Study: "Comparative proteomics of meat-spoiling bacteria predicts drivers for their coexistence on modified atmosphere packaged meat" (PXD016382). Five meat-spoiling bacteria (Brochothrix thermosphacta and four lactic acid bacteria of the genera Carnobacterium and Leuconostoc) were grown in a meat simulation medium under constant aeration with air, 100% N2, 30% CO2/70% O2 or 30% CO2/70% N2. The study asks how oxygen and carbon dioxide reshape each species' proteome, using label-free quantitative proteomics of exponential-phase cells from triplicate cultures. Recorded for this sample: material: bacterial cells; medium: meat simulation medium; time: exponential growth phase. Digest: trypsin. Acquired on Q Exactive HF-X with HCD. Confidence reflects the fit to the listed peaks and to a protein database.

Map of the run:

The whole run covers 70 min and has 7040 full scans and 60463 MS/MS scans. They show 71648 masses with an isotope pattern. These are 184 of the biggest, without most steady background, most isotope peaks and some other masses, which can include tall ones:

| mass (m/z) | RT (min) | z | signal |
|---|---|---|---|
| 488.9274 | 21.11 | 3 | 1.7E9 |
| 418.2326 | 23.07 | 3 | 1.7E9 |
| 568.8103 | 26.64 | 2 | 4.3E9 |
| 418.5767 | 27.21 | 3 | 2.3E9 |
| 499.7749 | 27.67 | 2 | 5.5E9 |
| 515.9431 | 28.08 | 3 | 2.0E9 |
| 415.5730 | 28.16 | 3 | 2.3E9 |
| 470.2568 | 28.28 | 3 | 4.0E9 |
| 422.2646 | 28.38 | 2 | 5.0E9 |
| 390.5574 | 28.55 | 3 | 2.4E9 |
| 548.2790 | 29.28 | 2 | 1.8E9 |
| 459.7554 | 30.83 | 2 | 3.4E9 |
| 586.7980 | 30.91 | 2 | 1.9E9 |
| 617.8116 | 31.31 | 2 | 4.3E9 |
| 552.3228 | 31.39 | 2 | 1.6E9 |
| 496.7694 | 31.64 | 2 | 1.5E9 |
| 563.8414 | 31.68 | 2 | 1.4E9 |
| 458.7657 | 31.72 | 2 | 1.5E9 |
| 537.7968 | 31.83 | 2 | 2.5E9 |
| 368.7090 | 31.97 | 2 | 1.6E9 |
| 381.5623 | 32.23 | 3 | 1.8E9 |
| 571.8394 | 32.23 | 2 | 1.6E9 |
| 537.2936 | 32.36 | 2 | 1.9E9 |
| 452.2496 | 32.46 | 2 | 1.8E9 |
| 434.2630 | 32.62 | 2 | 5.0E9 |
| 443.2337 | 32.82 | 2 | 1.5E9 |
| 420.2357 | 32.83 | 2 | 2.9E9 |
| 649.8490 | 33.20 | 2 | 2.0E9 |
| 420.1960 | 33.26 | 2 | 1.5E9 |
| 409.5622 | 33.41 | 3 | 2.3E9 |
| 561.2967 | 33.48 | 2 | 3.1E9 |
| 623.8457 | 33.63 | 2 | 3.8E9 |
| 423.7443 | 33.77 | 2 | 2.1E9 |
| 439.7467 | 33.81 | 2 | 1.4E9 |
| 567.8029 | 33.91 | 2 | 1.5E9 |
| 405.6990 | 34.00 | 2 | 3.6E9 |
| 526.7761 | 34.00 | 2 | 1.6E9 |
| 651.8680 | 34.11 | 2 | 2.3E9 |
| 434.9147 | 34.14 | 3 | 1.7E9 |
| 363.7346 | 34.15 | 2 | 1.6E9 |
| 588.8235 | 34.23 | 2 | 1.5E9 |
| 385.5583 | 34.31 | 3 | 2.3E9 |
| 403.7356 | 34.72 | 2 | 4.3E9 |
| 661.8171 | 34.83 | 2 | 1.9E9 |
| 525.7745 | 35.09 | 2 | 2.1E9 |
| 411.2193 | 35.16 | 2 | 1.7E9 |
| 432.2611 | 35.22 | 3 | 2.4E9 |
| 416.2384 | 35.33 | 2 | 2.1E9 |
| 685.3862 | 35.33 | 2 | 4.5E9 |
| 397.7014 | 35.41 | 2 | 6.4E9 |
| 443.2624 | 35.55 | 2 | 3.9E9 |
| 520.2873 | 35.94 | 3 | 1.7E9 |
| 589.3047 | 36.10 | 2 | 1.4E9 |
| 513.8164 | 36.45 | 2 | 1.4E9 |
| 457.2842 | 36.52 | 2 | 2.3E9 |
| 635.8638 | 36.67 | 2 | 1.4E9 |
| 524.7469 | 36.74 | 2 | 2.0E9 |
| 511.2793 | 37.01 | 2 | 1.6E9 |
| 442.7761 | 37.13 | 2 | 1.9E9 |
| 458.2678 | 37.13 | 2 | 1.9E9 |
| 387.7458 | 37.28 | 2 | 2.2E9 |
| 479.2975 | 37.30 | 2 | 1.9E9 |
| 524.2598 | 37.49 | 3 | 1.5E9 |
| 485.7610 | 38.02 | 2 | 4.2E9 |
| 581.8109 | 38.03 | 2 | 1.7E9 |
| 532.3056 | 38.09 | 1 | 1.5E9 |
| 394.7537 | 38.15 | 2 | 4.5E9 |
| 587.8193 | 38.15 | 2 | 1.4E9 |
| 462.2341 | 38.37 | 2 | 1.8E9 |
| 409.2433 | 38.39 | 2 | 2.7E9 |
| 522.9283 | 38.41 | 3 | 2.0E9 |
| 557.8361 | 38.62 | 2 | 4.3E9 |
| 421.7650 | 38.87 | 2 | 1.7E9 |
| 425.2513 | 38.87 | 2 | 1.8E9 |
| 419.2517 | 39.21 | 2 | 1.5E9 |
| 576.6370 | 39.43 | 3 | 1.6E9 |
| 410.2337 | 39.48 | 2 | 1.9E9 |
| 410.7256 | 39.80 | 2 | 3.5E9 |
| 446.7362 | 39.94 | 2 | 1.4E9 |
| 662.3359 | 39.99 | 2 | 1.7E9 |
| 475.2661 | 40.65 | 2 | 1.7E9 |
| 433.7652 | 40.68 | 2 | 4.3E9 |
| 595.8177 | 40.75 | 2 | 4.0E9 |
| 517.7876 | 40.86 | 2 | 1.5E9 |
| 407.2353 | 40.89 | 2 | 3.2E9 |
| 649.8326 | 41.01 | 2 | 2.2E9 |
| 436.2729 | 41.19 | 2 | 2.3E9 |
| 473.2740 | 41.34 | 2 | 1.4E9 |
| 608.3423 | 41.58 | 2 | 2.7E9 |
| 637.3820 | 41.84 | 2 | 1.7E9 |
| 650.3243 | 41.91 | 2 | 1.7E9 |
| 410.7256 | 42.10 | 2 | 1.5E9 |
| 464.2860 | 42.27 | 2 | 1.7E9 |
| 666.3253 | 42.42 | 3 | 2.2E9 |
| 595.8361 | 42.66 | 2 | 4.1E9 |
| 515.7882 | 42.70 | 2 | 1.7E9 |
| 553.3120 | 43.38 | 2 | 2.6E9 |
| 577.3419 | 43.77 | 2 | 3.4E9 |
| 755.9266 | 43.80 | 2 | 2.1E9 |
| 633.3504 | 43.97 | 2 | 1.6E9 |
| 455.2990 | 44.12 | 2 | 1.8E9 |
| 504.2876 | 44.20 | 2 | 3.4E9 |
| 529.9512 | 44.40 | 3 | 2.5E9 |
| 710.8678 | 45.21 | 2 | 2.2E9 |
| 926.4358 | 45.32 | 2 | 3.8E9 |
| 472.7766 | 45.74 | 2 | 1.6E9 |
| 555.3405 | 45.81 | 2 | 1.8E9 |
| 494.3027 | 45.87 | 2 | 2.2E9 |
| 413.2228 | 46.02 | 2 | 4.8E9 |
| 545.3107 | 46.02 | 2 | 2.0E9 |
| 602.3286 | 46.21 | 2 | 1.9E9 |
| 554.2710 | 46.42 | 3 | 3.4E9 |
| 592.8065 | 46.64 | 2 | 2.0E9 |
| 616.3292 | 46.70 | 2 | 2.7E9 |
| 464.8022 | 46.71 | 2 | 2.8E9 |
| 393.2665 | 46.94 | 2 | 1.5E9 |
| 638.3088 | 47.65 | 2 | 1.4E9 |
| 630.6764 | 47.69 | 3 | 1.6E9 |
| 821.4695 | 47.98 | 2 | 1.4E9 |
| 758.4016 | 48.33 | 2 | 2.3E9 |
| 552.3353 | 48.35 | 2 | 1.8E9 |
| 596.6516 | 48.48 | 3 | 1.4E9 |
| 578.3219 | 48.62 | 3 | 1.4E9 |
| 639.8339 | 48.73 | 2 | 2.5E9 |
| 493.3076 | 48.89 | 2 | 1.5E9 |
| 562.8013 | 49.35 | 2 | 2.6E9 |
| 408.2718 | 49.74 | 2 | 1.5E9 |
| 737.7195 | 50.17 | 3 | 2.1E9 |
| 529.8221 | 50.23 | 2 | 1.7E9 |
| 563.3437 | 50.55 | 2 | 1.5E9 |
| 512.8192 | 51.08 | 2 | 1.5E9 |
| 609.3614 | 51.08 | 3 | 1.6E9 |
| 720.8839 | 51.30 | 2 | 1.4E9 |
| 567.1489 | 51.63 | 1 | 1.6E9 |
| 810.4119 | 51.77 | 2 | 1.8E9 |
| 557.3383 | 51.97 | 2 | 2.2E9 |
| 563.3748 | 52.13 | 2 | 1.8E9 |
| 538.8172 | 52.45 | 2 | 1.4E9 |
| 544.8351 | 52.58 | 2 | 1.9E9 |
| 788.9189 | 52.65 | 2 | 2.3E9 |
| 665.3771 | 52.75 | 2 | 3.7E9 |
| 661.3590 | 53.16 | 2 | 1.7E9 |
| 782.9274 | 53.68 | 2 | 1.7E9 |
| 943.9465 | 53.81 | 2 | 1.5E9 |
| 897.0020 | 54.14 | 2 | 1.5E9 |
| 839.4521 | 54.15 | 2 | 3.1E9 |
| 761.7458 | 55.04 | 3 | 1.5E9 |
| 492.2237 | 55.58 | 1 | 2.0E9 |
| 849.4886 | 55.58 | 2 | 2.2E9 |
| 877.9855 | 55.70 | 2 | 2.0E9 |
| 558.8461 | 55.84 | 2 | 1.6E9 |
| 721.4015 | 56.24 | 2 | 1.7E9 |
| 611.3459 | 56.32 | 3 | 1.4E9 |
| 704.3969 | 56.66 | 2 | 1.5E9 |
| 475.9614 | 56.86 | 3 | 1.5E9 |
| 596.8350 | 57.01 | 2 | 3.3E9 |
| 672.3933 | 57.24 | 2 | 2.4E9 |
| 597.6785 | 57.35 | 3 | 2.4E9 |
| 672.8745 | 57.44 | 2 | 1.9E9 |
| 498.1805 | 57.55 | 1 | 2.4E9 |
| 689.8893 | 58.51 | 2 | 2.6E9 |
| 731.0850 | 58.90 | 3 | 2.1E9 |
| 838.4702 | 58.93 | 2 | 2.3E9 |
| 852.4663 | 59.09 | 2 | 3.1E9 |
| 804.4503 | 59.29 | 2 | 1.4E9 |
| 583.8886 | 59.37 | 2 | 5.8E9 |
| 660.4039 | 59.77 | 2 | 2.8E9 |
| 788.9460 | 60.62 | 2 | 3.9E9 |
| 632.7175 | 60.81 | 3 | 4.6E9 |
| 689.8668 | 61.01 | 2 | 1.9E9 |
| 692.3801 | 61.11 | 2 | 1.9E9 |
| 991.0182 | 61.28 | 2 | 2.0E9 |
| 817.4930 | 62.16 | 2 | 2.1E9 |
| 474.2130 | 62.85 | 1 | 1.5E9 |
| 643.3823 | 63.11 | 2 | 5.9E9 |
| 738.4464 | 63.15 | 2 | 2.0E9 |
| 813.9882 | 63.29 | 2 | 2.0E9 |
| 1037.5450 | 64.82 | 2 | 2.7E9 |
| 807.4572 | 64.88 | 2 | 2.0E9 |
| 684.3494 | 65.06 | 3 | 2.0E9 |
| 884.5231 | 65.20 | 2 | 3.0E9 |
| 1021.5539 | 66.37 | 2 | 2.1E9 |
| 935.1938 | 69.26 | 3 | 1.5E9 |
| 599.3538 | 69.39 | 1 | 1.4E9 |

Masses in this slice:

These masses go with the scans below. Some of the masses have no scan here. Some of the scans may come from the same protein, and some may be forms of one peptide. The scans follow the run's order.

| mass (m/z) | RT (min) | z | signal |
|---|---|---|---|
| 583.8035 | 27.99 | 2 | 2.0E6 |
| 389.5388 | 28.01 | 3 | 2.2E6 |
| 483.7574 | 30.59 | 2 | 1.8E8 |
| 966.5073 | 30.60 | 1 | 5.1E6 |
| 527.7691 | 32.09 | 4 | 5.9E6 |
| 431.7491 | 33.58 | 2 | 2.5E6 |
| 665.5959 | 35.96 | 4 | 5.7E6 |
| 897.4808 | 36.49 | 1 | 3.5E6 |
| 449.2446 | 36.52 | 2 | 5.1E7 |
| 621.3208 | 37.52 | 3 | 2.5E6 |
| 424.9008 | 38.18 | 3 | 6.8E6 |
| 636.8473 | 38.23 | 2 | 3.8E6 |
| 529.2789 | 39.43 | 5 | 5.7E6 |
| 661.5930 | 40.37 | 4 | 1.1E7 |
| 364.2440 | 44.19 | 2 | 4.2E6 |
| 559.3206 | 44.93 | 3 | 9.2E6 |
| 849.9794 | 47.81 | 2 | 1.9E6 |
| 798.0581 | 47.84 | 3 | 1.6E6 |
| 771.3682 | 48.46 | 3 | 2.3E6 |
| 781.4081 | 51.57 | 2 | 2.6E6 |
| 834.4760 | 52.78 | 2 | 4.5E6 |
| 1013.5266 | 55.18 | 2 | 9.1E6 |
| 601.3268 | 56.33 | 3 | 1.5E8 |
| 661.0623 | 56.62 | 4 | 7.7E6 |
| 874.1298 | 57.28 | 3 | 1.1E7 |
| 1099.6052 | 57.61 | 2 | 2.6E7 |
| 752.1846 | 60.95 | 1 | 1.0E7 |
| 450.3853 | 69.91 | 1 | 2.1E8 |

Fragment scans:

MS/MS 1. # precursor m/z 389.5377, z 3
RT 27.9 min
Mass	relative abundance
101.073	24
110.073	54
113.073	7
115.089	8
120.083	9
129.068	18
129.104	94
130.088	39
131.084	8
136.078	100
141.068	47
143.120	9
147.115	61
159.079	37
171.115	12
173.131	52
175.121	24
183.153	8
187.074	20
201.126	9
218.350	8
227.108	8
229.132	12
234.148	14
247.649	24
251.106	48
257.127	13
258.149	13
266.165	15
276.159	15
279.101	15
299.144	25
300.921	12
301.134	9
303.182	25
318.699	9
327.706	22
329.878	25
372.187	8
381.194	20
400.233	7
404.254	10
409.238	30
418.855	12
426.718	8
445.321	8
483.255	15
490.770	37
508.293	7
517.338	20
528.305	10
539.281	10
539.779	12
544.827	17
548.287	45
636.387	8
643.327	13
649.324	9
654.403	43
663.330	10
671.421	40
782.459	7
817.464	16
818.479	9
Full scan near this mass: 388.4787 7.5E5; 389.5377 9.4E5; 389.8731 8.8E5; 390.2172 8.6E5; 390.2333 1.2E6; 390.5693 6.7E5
Call: ADYYHKLEK
How sure: 0.99
Protein: Monooxygenase (BTBSAS_90075, A0A1D2KYR8)
Interpreted peaks: y1 147.115, y2 276.159, y4 517.338, y5 654.403, y5++ 327.706, y6 817.464, y6++ 409.238, y7++ 490.770, y8++ 548.287, b2 187.074, y1-H2O 129.104, y1-NH3 130.088, y2-H2O 258.149, y5-H2O 636.387, y5-H2O++ 318.699, y6-H2O++ 400.233, y8-H2O++ 539.281, a2 159.079, DY-CO internal 251.106, HK internal 266.165, DY internal 279.101, YH internal 301.134, HKLE internal 508.293, immonium H 110.073, immonium Y 136.078, y8-H2O++ isotope 539.779

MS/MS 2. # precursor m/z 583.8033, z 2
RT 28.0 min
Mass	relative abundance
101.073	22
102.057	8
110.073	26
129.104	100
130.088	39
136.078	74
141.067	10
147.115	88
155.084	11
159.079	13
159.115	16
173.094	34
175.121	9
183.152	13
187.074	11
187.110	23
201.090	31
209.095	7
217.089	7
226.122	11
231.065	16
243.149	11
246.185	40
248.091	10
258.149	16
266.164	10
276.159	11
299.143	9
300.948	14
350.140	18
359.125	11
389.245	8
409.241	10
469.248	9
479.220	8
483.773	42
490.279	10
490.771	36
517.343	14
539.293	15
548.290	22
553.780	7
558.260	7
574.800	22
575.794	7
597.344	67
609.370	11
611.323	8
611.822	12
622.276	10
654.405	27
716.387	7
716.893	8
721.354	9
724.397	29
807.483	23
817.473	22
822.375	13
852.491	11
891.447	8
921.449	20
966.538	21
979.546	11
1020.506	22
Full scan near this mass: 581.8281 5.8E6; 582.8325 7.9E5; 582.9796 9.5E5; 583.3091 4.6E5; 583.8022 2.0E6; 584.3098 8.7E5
The same neutral mass as scan 1, in a different charge state and at about the same time. Shared peaks include that scan's y1, y2, y4, y5, y6, y6++, y7++ and y8++.
Call: ADYYHKLEK
How sure: 0.99
Protein: Monooxygenase (BTBSAS_90075, A0A1D2KYR8)
Interpreted peaks: y1 147.115, y2 276.159, y3 389.245, y4 517.343, y5 654.405, y6 817.473, y6++ 409.241, y7++ 490.771, y8++ 548.290, b2 187.074, b3 350.140, b7 891.447, y1-H2O 129.104, y1-NH3 130.088, y2-H2O 258.149, a2 159.079, parent-H2O++ 574.800, immonium E 102.057, immonium H 110.073, immonium Y 136.078

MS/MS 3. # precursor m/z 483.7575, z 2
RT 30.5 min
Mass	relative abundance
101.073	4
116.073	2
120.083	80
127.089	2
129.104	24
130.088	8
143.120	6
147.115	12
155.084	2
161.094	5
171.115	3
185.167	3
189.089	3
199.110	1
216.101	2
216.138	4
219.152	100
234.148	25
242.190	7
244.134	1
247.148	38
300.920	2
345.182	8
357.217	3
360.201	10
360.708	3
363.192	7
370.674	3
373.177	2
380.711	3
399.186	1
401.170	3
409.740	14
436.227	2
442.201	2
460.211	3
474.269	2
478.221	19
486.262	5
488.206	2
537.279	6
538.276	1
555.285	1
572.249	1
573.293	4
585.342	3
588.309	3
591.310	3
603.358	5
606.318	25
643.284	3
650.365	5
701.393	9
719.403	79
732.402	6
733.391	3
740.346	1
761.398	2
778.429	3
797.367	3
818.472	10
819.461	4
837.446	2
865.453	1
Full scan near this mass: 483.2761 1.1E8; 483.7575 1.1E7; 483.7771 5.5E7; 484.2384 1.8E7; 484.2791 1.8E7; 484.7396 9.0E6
Call: TSQITSAMK
How sure: 0.90
Protein: ATP synthase gamma chain (atpG, A0A1D2LG36)
Interpreted peaks: y1 147.115, y4 436.227, y5 537.279, y6 650.365, y7 778.429, y8 865.453, b2 189.089, y1-H2O 129.104, y1-NH3 130.088, y7-NH3 761.398, y7-H2O++ 380.711, a2 161.094, immonium Q 101.073

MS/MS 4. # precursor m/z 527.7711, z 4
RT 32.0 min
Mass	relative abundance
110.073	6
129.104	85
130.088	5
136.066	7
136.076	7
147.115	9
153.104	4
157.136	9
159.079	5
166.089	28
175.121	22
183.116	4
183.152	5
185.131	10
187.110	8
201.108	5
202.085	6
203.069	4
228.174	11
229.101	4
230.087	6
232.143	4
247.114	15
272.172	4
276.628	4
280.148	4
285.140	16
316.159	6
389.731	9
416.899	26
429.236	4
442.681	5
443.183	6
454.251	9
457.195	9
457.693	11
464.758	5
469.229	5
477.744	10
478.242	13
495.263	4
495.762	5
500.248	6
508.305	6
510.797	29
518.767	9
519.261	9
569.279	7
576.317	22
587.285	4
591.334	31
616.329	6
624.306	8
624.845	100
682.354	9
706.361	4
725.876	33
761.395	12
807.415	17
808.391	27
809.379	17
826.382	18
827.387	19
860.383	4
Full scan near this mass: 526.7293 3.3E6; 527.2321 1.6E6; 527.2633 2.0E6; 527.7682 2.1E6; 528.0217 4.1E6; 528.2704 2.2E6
Call: LASNNSASDPMLENRPVHR
How sure: 0.99
Protein: ATP synthase gamma chain (atpG, A0A1D2LG36)
Interpreted peaks: y1 175.121, y4 508.305, y6++ 389.731, y7++ 454.251, y8++ 510.797, y9++ 576.317, y10++ 624.845, y10+++ 416.899, y11++ 682.354, y12++ 725.876, y13++ 761.395, b2 185.131, b5 500.248, b6 587.285, b9 860.383, y10-NH3++ 616.329, b6-H2O 569.279, a2 157.136, AS internal 159.079, SN internal 202.085, SD internal 203.069, immonium H 110.073

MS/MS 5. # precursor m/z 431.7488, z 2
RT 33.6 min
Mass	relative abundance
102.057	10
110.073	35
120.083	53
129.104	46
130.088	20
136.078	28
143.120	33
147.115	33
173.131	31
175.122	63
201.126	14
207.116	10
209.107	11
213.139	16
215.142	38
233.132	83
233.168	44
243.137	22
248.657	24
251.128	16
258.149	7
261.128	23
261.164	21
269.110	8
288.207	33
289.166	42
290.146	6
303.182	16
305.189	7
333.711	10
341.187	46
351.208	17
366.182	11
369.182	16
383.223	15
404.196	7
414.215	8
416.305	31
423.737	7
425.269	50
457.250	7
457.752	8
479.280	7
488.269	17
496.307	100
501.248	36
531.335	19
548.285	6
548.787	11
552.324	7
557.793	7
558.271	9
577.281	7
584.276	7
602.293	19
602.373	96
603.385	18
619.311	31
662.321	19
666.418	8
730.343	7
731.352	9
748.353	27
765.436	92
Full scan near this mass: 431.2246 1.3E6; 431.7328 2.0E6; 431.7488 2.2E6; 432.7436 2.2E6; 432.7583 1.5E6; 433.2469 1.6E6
Call: PYADKIR
How sure: 0.99
Protein: ATP synthase gamma chain (atpG, A0A1D2LG36)
Interpreted peaks: y1 175.122, y2 288.207, y3 416.305, y4 531.335, y5 602.373, y6 765.436, y6++ 383.223, b2 261.128, a2 233.132, immonium Y 136.078

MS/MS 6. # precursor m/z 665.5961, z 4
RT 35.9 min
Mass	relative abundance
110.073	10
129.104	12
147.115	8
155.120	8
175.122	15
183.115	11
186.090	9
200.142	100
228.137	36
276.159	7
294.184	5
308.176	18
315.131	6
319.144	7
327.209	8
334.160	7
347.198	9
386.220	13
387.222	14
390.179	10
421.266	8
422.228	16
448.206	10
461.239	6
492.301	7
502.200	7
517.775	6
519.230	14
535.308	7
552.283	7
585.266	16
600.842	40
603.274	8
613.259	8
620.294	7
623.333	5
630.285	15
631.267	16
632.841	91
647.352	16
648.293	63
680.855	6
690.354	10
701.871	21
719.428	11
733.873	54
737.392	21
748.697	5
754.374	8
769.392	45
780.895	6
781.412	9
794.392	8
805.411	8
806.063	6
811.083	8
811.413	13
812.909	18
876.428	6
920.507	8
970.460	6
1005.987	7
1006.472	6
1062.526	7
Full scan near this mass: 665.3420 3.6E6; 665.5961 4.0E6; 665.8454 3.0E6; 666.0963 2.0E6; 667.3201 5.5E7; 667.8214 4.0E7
Call: NIVAHLASNNSASDPM(+15.99)LENRPVHR at M+1
How sure: 0.85
Alternative assignments: NIVAHLASNNSASDPMLENRPVH(+15.99)R at M+1 (confidence 0.05)
Protein: ATP synthase gamma chain (atpG, A0A1D2LG36)
Interpreted peaks (top candidate): y1 175.122, y10++ 632.841, y10+++ 422.228, y11++ 690.354, y12++ 733.873, y13++ 769.392, y14++ 812.909, y17++ 970.460, y18++ 1005.987, y19++ 1062.526, y20+++ 754.374, y22+++ 811.083, b2 228.137, b3 327.209, b5 535.308, b7 719.428, b9 920.507, b10++ 517.775, b17++ 876.428, y10-CH4SO++ 600.842, y12-CH4SO++ 701.871, y13-CH4SO++ 737.392, b11-H2O++ 552.283, a2 200.142, VAH internal 308.176, immonium H 110.073, y22+++ isotope 811.413

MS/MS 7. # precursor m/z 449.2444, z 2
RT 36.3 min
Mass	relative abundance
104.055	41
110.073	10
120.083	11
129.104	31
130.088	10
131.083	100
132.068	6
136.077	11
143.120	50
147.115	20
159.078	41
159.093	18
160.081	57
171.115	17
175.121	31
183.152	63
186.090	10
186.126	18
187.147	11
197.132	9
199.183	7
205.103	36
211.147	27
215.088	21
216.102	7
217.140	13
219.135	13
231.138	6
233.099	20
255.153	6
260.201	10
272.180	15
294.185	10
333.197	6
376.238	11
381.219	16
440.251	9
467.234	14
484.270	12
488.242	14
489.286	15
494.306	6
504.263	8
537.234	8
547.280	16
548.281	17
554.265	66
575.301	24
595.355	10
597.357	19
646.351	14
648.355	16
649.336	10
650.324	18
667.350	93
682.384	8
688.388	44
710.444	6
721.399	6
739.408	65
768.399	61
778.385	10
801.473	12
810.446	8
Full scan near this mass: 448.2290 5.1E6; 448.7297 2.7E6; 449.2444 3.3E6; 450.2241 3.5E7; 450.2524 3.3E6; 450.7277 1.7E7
Call: SAGSTLSFK
How sure: 0.99
Protein: Aspartate-semialdehyde dehydrogenase (asd, A0A1D2LWF2)
Interpreted peaks: y1 147.115, y2 294.185, y3 381.219, y4 494.306, y5 595.355, y6 682.384, y7 739.408, y8 810.446, b2 159.078, b3 216.102, y1-H2O 129.104, y1-NH3 130.088, y7-H2O 721.399, a2 131.083, immonium F 120.083
Probably mixed in: MTLSYER [z=2] - y1 175.121, b2 233.099, y3 467.234, y4 554.265, y5 667.350, y6 768.399

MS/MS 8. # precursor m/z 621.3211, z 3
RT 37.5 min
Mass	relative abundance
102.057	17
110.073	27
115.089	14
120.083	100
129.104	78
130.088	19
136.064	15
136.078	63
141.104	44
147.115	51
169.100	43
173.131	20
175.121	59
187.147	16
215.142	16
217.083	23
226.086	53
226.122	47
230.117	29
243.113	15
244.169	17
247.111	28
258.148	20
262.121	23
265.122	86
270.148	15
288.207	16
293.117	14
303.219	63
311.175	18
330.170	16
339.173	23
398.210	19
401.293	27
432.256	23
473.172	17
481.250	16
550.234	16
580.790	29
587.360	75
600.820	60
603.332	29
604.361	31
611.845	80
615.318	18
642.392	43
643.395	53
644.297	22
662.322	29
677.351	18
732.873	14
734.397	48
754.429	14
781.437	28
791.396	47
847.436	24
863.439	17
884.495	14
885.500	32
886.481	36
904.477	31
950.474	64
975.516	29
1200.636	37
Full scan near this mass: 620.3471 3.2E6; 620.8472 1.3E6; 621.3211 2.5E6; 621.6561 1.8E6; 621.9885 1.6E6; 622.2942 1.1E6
Call: PATQTYPQALNC(+57.02)VDKR
How sure: 0.99
Protein: Aspartate-semialdehyde dehydrogenase (asd, A0A1D2LWF2)
Interpreted peaks: y1 175.121, y2 303.219, y5 677.351, y5++ 339.173, y6 791.396, y7 904.477, y8 975.516, y10 1200.636, y10++ 600.820, y12++ 732.873, y14++ 847.436, b2 169.100, b3 270.148, b4 398.210, b6 662.322, y5-H2O++ 330.170, y7-H2O 886.481, b5-H2O 481.250, a2 141.104, parent-H2O+++ 615.318, immonium Y 136.078

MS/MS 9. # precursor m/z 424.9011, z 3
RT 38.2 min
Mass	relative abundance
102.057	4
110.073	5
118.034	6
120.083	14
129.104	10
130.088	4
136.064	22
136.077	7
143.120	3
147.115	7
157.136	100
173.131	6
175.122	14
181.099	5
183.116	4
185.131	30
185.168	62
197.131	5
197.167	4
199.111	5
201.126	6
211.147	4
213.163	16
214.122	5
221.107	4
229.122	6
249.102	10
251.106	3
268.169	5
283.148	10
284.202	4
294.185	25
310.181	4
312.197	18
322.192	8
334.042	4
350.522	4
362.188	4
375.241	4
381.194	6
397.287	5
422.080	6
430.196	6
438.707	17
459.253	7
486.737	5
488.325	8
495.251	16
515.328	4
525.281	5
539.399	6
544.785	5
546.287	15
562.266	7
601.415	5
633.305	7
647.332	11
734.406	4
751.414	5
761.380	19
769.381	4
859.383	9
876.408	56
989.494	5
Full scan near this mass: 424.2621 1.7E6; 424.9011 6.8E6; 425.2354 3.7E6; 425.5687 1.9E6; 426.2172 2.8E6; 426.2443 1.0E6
Call: AIVIDNTSHFR
How sure: 0.99
Protein: Aspartate-semialdehyde dehydrogenase (asd, A0A1D2LWF2)
Interpreted peaks: y1 175.122, y2 322.192, y3 459.253, y4 546.287, y5 647.332, y6 761.380, y6++ 381.194, y7 876.408, y7++ 438.707, y8 989.494, y8++ 495.251, y9++ 544.785, b2 185.131, b3 284.202, b4 397.287, y7-NH3 859.383, y7-NH3++ 430.196, y8-NH3++ 486.737, a2 157.136, IV-CO internal 185.168, ID-CO internal 201.126, IV internal 213.163, ID internal 229.122, immonium H 110.073, immonium F 120.083

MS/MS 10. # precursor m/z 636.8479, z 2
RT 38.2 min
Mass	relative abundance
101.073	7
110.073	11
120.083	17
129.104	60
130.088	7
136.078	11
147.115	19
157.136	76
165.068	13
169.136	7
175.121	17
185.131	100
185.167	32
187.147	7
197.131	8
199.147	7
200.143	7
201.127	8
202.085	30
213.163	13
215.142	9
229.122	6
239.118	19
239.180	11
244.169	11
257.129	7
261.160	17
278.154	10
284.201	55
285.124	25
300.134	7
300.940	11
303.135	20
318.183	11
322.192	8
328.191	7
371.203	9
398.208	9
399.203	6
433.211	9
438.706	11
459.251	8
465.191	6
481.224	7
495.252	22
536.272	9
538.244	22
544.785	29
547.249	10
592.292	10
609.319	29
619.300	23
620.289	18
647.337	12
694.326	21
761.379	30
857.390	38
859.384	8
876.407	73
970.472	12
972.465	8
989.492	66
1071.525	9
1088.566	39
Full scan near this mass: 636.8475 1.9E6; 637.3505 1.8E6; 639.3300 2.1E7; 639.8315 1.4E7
Same neutral mass as scan 9, in a different charge state and at about the same time. The peaks in common include that scan's y3, y5, y6, y7, y7++, y8, y8++ and y9++.
Call: AIVIDNTSHFR
How sure: 0.99
Protein: Aspartate-semialdehyde dehydrogenase (asd, A0A1D2LWF2)
Interpreted peaks: y1 175.121, y2 322.192, y3 459.251, y5 647.337, y6 761.379, y7 876.407, y7++ 438.706, y8 989.492, y8++ 495.252, y9 1088.566, y9++ 544.785, b2 185.131, b3 284.201, y7-NH3 859.384, y8-NH3 972.465, y9-NH3++ 536.272, a2 157.136, IV-CO internal 185.167, ID-CO internal 201.127, IV internal 213.163, ID internal 229.122, NTS-H2O internal 285.124, NTS internal 303.135, VID internal 328.191, immonium H 110.073, immonium F 120.083

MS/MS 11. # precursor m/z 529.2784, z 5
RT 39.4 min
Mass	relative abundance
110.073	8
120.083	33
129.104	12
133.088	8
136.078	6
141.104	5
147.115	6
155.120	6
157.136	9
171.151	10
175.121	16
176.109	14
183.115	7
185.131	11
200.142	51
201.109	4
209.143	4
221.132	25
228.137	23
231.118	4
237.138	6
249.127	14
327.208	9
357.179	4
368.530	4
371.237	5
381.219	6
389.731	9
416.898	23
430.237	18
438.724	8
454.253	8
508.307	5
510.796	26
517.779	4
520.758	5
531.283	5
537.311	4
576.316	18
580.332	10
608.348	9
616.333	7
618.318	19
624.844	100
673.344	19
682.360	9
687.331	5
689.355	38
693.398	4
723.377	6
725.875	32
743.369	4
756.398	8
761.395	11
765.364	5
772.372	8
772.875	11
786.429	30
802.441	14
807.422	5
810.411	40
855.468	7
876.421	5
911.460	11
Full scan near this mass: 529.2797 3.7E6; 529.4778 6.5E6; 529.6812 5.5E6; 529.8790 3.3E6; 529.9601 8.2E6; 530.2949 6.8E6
Against scan 4, this peptide measures about 534.30 Da heavier. The peaks in common include scan 4's y7++, y8++, y9++, y10++, y10+++, y11++, y12++ and y13++.
Call: NIVAHLASNNSASDPMLENRPVHR
How sure: 0.99
Protein: ATP synthase gamma chain (atpG, A0A1D2LG36)
Interpreted peaks: y1 175.121, y4 508.307, y6++ 389.731, y7++ 454.253, y8++ 510.796, y9++ 576.316, y10++ 624.844, y10+++ 416.898, y11++ 682.360, y12++ 725.875, y13++ 761.395, b2 228.137, b3 327.208, b10++ 517.779, y10-NH3++ 616.333, b4-NH3 381.219, a2 200.142, LA-CO internal 157.136, LA internal 185.131, VH-CO internal 209.143, VH internal 237.138, LEN internal 357.179, immonium H 110.073
Probably mixed in: LKGNMEIIASTPGEK [z=3] - y1 147.115, y4 430.237, y5 531.283, y6 618.318, b6 673.344, y7 689.355, b7 786.429, y8 802.441

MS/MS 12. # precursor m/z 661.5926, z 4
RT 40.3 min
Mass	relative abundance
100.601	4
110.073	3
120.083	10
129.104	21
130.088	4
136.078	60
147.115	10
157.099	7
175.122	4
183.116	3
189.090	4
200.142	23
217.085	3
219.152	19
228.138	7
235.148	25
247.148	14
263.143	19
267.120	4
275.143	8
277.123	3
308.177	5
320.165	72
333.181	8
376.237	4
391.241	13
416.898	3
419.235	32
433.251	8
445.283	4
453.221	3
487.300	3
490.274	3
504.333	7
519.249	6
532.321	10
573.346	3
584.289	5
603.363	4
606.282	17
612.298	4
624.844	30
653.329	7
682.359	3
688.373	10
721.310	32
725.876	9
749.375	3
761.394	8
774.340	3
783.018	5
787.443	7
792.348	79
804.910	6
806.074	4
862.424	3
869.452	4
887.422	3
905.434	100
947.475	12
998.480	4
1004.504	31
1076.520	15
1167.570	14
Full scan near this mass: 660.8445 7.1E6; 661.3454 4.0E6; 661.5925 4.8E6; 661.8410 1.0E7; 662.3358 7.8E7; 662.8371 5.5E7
Relative to scan 11, this peptide measures about 0.99 Da heavier. The peaks in common include that scan's b2, y1, y10++, y10+++, y11++, y12++ and y13++.
Call: NIVAHLASNN(+0.98)SASDPMLENRPVHR
How sure: 0.80
Alternative assignments: NIVAHLASN(+0.98)NSASDPMLENRPVHR (confidence 0.05)
Protein: ATP synthase gamma chain (atpG, A0A1D2LG36)
Interpreted peaks (top candidate): y1 175.122, y10++ 624.844, y10+++ 416.898, y11++ 682.359, y12++ 725.876, y13++ 761.394, y14++ 804.910, y15++ 862.424, y18++ 998.480, y20+++ 749.375, y22+++ 806.074, b2 228.138, a2 200.142, immonium H 110.073

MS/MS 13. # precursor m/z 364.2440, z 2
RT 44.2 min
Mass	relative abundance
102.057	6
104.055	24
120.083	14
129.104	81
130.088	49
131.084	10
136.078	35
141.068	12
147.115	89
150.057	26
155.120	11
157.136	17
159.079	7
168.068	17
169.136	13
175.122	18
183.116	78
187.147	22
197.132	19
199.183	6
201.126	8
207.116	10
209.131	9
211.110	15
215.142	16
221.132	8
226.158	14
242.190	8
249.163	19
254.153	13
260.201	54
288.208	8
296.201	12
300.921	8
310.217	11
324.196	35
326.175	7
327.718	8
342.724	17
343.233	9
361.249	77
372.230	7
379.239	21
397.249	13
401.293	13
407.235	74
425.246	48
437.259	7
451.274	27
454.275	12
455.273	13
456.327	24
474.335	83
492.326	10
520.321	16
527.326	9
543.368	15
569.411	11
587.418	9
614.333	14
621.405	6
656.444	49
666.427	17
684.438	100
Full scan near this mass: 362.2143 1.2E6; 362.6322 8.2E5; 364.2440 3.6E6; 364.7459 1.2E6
Call: AS(-18.01)LLTIK
How sure: 0.80
Protein: ATP synthase gamma chain (atpG, A0A1D2LG36), if the peptide is right
Interpreted peaks: y1 147.115, y2 260.201, y3 361.249, y4 474.335, y5 587.418, y6 656.444, b2 141.068, b3 254.153, y1-H2O 129.104, y1-NH3 130.088, y2-H2O 242.190, y4-H2O 456.327, y5-H2O 569.411, a3 226.158, S(-18.01)LL internal 296.201, S(-18.01)LLT internal 397.249

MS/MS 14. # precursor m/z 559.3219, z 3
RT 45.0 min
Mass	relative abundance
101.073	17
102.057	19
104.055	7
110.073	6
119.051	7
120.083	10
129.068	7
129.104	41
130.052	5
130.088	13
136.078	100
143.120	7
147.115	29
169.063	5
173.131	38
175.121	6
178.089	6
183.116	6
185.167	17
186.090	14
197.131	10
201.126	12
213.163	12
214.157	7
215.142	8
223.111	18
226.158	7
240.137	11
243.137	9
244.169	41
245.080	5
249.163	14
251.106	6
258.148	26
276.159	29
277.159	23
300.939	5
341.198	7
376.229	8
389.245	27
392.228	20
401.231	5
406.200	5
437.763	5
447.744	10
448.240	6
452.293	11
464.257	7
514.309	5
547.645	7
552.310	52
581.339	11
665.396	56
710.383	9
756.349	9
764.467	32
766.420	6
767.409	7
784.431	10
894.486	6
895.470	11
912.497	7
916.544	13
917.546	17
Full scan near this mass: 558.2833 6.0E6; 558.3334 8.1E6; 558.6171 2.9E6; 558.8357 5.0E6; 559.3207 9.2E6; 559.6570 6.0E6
Call: QLKVEEGQVIYIEK
How sure: 0.99
Protein: Large ribosomal subunit protein bL21 (rplU, A0A1D2K1D8)
Interpreted peaks: y1 147.115, y2 276.159, y3 389.245, y4 552.310, y5 665.396, y6 764.467, b7 784.431, b8 912.497, y1-H2O 129.104, y1-NH3 130.088, y2-H2O 258.148, y7-H2O++ 437.763, b4-NH3 452.293, b4-H2O++ 226.158, b5-NH3 581.339, b6-NH3 710.383, b7-H2O 766.420, b7-NH3 767.409, b8-H2O 894.486, b8-NH3 895.470, b8-H2O++ 447.744, b8-NH3++ 448.240, a1 101.073, a2 214.157, VI-CO internal 185.167, GQ internal 186.090, VI internal 213.163, IE-CO internal 215.142, IE internal 243.137, IY-CO internal 249.163, IY internal 277.159, VIY internal 376.229, YIE internal 406.200, immonium E 102.057, immonium Y 136.078

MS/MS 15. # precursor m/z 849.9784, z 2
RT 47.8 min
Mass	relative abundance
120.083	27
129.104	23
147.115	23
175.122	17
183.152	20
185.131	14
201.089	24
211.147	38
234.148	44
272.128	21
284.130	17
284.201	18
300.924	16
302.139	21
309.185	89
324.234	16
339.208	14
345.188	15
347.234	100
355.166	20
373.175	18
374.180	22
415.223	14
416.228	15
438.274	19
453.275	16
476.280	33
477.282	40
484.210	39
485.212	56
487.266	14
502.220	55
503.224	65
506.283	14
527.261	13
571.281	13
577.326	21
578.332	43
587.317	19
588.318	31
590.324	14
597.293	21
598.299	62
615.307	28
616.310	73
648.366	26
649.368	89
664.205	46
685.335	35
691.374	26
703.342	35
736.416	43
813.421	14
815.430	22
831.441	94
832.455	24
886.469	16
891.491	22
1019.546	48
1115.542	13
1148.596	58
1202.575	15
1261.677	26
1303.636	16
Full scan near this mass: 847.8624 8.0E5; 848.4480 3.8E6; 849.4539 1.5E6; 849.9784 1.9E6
Call: VGAPLIEGATVTGTVE(+57.02)K
How sure: 0.65
Protein: Large ribosomal subunit protein bL21 (rplU, A0A1D2K1D8), if the peptide is right
Interpreted peaks: y1 147.115, y5 590.324, y6 691.374, y8 891.491, y10 1019.546, y11 1148.596, y12 1261.677, y14++ 736.416, b5 438.274, y3-NH3 415.223, a2 129.104

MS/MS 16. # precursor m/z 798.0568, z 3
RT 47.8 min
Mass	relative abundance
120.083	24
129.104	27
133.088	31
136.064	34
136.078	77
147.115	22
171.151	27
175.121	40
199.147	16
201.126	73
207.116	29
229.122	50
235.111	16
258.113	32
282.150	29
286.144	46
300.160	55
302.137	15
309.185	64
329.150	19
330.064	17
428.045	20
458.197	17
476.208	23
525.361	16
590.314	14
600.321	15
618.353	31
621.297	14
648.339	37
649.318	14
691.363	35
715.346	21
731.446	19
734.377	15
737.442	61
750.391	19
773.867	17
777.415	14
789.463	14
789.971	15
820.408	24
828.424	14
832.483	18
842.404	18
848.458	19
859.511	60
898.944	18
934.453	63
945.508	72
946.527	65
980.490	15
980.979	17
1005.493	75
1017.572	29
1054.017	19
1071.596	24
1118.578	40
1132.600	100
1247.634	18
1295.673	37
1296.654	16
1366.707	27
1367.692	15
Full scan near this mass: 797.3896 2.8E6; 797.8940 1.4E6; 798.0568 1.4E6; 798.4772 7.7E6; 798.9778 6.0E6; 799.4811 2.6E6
Call: DGLFYLHGQHETM(+15.99)LLDNTGSK
How sure: 0.90
Protein: Monooxygenase (BTBSAS_90075, A0A1D2KYR8)
Interpreted peaks: y1 147.115, y6 621.297, y7 734.377, y14++ 773.867, y15++ 842.404, y16++ 898.944, y17++ 980.490, y18++ 1054.017, b3 286.144, b11++ 649.318, y1-H2O 129.104, b6-H2O 691.363, b7-H2O 828.424, immonium F 120.083, immonium Y 136.078
Probably mixed in: SSTAELANETC(+57.02)AAIR [z=2] - y1 175.121, b5 476.208, y5 590.314, y7 820.408, y8 934.453, y9 1005.493, y10 1118.578

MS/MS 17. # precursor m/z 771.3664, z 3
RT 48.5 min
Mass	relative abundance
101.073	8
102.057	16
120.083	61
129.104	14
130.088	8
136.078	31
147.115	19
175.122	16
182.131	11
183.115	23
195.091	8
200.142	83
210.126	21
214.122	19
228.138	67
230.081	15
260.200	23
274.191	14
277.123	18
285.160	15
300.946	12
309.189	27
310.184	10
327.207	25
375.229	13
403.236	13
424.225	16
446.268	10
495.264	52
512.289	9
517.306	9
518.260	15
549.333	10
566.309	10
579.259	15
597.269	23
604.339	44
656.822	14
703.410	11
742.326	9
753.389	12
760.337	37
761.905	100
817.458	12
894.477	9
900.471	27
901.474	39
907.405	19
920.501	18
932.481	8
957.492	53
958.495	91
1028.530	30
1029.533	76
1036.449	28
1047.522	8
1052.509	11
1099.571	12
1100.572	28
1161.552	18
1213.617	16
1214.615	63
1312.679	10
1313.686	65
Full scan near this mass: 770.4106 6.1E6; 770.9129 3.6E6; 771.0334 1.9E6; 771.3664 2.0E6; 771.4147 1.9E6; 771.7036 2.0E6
Call: GHSESVYFEIDNDNVSAADIK at M+2
How sure: 0.95
Protein: Aspartate-semialdehyde dehydrogenase (asd, A0A1D2LWF2)
Interpreted peaks: y1 147.115, y2 260.200, y3 375.229, y4 446.268, y5 517.306, y6 604.339, y7 703.410, y8 817.458, y9 932.481, y11 1161.552, b2 195.091, b6 597.269, b7 760.337, b8 907.405, b9 1036.449, y1-H2O 129.104, y1-NH3 130.088, b6-H2O 579.259, b7-H2O 742.326, immonium E 102.057, immonium F 120.083, immonium Y 136.078

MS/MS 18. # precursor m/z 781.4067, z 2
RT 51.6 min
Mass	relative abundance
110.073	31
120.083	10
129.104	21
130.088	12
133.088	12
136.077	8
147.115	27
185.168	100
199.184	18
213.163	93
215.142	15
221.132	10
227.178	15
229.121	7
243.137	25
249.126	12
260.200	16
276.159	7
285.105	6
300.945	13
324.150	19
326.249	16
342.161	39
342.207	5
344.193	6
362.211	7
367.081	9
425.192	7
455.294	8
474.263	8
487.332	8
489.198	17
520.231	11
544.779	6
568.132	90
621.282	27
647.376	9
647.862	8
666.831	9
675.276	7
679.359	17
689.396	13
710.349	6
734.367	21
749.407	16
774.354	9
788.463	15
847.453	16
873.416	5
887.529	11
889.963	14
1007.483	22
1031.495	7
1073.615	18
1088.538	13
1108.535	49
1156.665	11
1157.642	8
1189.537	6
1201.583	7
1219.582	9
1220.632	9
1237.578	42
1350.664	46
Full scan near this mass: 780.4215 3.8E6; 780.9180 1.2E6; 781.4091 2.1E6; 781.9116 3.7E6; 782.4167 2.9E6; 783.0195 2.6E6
Call: GFHM(+15.99)WVVSDNLLK
How sure: 0.99
Protein: Aspartate-semialdehyde dehydrogenase (asd, A0A1D2LWF2)
Interpreted peaks: y1 147.115, y2 260.200, y4 487.332, y6 689.396, y7 788.463, y8 887.529, y9 1073.615, y11++ 679.359, b3 342.161, b4 489.198, b5 675.276, b6 774.354, b7 873.416, b10 1189.537, y1-H2O 129.104, y1-NH3 130.088, b3-H2O 324.150, b6-CH4SO 710.349, parent-CH4SO++ 749.407, immonium H 110.073, immonium F 120.083

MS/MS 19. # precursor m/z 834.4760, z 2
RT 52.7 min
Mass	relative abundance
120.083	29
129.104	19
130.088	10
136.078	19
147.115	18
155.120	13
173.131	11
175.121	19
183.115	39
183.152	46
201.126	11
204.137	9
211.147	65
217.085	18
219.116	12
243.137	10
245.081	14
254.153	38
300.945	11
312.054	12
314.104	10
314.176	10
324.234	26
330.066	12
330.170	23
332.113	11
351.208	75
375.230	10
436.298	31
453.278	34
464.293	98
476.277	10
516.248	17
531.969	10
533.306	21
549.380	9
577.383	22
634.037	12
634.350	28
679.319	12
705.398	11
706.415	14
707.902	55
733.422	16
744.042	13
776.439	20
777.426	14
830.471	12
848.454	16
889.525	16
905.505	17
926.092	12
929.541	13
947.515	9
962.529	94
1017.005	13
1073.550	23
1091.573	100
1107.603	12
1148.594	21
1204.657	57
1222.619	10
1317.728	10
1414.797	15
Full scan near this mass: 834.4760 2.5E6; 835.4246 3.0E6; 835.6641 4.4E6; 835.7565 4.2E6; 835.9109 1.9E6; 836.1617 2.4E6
Call: (+26.02)-VGAPLIEGATVTGTVEK
How sure: 0.90
Protein: Large ribosomal subunit protein bL21 (rplU, A0A1D2K1D8)
Interpreted peaks: y1 147.115, y3 375.230, y4 476.277, y6 634.350, y7 733.422, y9 905.505, y10 962.529, y11 1091.573, y12 1204.657, y14 1414.797, y14++ 707.902, b2 183.115, b3 254.153, b4 351.208, b5 464.293, b6 577.383, y1-H2O 129.104, y1-NH3 130.088, a2 155.120, a5 436.298, a6 549.380, TV-CO internal 173.131, PL-CO internal 183.152, TV internal 201.126, PL internal 211.147, IE internal 243.137, PLI internal 324.234, TVE internal 330.170, PLIE internal 453.278

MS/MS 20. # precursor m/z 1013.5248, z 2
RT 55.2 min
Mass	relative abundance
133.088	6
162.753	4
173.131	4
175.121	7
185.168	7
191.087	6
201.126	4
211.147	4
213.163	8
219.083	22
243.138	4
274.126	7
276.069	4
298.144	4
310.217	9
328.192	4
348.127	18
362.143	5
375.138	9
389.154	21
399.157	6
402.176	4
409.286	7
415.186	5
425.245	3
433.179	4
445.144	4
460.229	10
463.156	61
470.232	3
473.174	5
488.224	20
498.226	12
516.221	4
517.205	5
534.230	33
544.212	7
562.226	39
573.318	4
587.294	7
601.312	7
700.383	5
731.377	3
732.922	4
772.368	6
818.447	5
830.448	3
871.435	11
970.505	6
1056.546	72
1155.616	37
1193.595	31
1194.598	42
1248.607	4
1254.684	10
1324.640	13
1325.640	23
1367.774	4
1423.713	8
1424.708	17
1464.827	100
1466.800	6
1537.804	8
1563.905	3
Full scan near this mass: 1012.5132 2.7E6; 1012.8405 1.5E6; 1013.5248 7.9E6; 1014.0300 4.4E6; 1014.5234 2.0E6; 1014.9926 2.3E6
Call: M(+15.99)AEDVPLVVPEVNEEALR
How sure: 0.99
Protein: Aspartate-semialdehyde dehydrogenase (asd, A0A1D2LWF2)
Interpreted peaks: y1 175.121, y6 731.377, y7 830.448, y9 1056.546, y10 1155.616, y11 1254.684, y12 1367.774, y13 1464.827, y13++ 732.922, y14 1563.905, b2 219.083, b3 348.127, b4 463.156, b5 562.226, b7 772.368, b8 871.435, b9 970.505, b4-CH4SO 399.157, b4-H2O 445.144, b5-CH4SO 498.226, b5-H2O 544.212, a2 191.087, a5 534.230, LV-CO internal 185.168, PL internal 211.147, LV internal 213.163, VPL internal 310.217, VPLV internal 409.286, AEDV internal 415.186, DVPL internal 425.245
Probably mixed in: LC(+57.02)DVIVMPYDTTAEQIR [z=2] - b2 274.126, b3 389.154, b4 488.224, b5 601.312, b6 700.383, y7 818.447, y10 1193.595, y11 1324.640, y12 1423.713

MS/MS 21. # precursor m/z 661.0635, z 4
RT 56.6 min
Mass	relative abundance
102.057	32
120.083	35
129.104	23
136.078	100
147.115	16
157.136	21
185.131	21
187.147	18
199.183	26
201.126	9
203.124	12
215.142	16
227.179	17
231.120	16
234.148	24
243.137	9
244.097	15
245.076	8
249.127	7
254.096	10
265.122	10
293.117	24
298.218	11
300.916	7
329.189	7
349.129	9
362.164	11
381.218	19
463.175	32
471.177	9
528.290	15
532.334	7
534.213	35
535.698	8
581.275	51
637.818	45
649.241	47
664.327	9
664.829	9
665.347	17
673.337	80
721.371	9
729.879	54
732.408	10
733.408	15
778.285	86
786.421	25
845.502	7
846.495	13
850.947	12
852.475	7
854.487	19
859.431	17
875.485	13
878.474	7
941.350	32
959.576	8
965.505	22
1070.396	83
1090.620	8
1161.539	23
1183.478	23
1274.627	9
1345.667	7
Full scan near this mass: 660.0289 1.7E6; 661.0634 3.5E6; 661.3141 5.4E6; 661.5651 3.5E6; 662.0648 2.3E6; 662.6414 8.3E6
Call: HN(-17.03)NNADEYEIIALGNMGHHFFSK
How sure: 0.30
Alternative assignments: HNN(-17.03)NADEYEIIALGNMGHHFFSK (confidence 0.30); HNNN(-17.03)ADEYEIIALGNMGHHFFSK (confidence 0.15)
Protein: ATP synthase gamma chain (atpG, A0A1D2LG36), if the peptide is right
Interpreted peaks (top candidate): y1 147.115, y2 234.148, y3 381.218, y4 528.290, y5 665.347, y7 859.431, y10 1161.539, y10++ 581.275, y11 1274.627, y11++ 637.818, y12 1345.667, y12++ 673.337, y13++ 729.879, y14++ 786.421, y15++ 850.947, b3 349.129, b4 463.175, b5 534.213, b6 649.241, b7 778.285, b8 941.350, b8++ 471.177, b9 1070.396, b9++ 535.698, b10 1183.478, y1-H2O 129.104, y12-H2O++ 664.327, y12-NH3++ 664.829, y13-NH3++ 721.371, IA-CO internal 157.136, IA internal 185.131, II-CO internal 199.183, EI-CO internal 215.142, II internal 227.179, EI internal 243.137, EY-CO internal 265.122, EY internal 293.117, IIA internal 298.218, immonium E 102.057, immonium F 120.083, immonium Y 136.078

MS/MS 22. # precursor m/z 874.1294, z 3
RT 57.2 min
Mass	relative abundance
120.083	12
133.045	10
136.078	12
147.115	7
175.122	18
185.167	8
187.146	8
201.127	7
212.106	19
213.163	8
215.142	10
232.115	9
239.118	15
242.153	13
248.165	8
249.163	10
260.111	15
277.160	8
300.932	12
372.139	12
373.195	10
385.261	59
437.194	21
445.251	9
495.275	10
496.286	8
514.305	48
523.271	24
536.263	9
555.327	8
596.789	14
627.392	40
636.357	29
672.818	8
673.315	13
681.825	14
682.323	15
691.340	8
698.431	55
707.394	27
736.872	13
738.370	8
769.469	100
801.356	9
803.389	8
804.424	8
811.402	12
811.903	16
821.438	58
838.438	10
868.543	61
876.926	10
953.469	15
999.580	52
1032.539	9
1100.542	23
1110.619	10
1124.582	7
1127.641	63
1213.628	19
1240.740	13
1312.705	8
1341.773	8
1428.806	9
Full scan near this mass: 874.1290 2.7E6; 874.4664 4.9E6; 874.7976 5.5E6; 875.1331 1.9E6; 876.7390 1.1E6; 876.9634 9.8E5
Call: THNGIIANPNC(+57.02)STIQMVAALEPIR
How sure: 0.99
Protein: Aspartate-semialdehyde dehydrogenase (asd, A0A1D2LWF2)
Interpreted peaks: y1 175.122, y3 385.261, y4 514.305, y5 627.392, y6 698.431, y7 769.469, y8 868.543, y9 999.580, y10 1127.641, y12 1341.773, y13 1428.806, b2 239.118, b5 523.271, b6 636.357, b7 707.394, b8 821.438, b10 1032.539, b11++ 596.789, b15++ 811.402, b16++ 876.926, y10-NH3 1110.619, b13-H2O++ 681.825, b13-NH3++ 682.323, b14-H2O++ 738.370, b18-NH3++ 953.469, a5 495.275, TI-CO internal 187.146, NP internal 212.106, TI internal 215.142, QM-CO internal 232.115, IQ internal 242.153, QM internal 260.111, PNC(+57.02) internal 372.139, IQM internal 373.195, immonium C(cam) 133.045, b15++ isotope 811.903
Probably mixed in: IYC(+57.02)VLFDESQFVTK [z=2] - y1 147.115, y2 248.165, b2 277.160, b3 437.194, b4 536.263, y7 838.438, y9 1100.542, y10 1213.628, y11 1312.705

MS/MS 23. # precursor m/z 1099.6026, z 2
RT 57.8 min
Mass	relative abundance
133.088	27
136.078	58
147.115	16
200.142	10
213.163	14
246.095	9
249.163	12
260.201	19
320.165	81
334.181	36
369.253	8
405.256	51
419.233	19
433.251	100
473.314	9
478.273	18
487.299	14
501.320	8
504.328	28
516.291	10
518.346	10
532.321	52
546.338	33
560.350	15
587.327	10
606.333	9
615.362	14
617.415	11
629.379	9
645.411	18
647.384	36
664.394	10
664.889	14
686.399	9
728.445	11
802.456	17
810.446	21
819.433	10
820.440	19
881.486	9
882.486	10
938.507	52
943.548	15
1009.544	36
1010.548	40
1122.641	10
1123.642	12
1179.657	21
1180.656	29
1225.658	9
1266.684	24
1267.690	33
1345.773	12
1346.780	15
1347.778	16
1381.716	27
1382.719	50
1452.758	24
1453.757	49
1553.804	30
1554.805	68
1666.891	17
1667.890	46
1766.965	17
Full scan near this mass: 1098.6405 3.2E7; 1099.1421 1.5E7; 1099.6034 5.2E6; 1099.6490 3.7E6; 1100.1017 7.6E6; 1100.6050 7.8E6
Call: VGYIVLTADSGLAGAYSSNVIK
How sure: 0.99
Protein: ATP synthase gamma chain (atpG, A0A1D2LG36)
Interpreted peaks: y1 147.115, y2 260.201, y4 473.314, y5 560.350, y6 647.384, y7 810.446, y8 881.486, y9 938.507, y10 1009.544, y11 1122.641, y12 1179.657, y13 1266.684, y14 1381.716, y15 1452.758, y16 1553.804, y17 1666.891, b3 320.165, b4 433.251, b5 532.321, b6 645.411, b7-H2O 728.445, a4 405.256, a5 504.328, a6 617.415, IV internal 213.163, GYI internal 334.181, immonium Y 136.078, y10 isotope 1010.548, y11 isotope 1123.642, y12 isotope 1180.656, y13 isotope 1267.690

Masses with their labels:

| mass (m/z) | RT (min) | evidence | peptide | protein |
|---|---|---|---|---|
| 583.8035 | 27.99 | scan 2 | ADYYHKLEK | Monooxygenase (A0A1D2KYR8) |
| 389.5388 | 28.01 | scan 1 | ADYYHKLEK | Monooxygenase (A0A1D2KYR8) |
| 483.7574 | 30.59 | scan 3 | TSQITSAMK | atpG |
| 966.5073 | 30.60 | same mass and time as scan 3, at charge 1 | TSQITSAMK | atpG |
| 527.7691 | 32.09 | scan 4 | LASNNSASDPMLENRPVHR | atpG |
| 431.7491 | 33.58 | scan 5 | PYADKIR | atpG |
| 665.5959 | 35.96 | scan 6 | NIVAHLASNNSASDPM(+15.99)LENRPVHR at M+1 (site uncertain) | atpG |
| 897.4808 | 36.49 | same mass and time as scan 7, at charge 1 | SAGSTLSFK | asd |
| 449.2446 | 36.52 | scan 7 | SAGSTLSFK | asd |
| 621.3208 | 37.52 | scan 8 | PATQTYPQALNC(+57.02)VDKR | asd |
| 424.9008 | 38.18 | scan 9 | AIVIDNTSHFR | asd |
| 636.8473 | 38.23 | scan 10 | AIVIDNTSHFR | asd |
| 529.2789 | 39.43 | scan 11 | NIVAHLASNNSASDPMLENRPVHR | atpG |
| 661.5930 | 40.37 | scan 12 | NIVAHLASNN(+0.98)SASDPMLENRPVHR (site uncertain) | atpG |
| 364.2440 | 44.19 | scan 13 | AS(-18.01)LLTIK (uncertain) | atpG, if the peptide is right |
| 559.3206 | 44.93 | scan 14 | QLKVEEGQVIYIEK | rplU |
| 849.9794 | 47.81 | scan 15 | VGAPLIEGATVTGTVE(+57.02)K (uncertain) | rplU, if the peptide is right |
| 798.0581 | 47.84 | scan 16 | DGLFYLHGQHETM(+15.99)LLDNTGSK | Monooxygenase (A0A1D2KYR8) |
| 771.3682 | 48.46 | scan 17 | GHSESVYFEIDNDNVSAADIK at M+2 | asd |
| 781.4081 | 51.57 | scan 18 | GFHM(+15.99)WVVSDNLLK | asd |
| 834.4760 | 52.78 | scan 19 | (+26.02)-VGAPLIEGATVTGTVEK | rplU |
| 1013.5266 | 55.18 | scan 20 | M(+15.99)AEDVPLVVPEVNEEALR | asd |
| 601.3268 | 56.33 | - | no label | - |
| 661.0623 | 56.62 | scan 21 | HN(-17.03)NNADEYEIIALGNMGHHFFSK (only a guess) | atpG, if the peptide is right |
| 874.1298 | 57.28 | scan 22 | THNGIIANPNC(+57.02)STIQMVAALEPIR | asd |
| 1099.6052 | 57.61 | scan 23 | VGYIVLTADSGLAGAYSSNVIK | atpG |
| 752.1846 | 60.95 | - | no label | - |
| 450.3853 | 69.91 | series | likely an ethoxylated polymer, one of a series with steps of C2H4O | - |

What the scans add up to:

- Scans 1, 2 and 16: 2 peptides of Monooxygenase (BTBSAS_90075, A0A1D2KYR8). These scans cover residues 24-44 and 131-139 of its 169 residues.
- Scans 3, 4, 5, 6, 11, 12 and 23: 5 peptides of ATP synthase gamma chain (atpG, A0A1D2LG36). These scans cover residues 17-25 and 44-96 of its 287 residues. Scans 13 and 21 may belong here too.
- Scans 7, 8, 9, 10, 17, 18, 20 and 22: 7 peptides of Aspartate-semialdehyde dehydrogenase (asd, A0A1D2LWF2). These scans cover residues 42-50, 91-143, 249-269, 284-299 and 315-327 of its 346 residues.
- Scans 14 and 19: 2 peptides of Large ribosomal subunit protein bL21 (rplU, A0A1D2K1D8). These scans cover residues 11-24 and 48-64 of its 102 residues. Scan 15 may belong here too.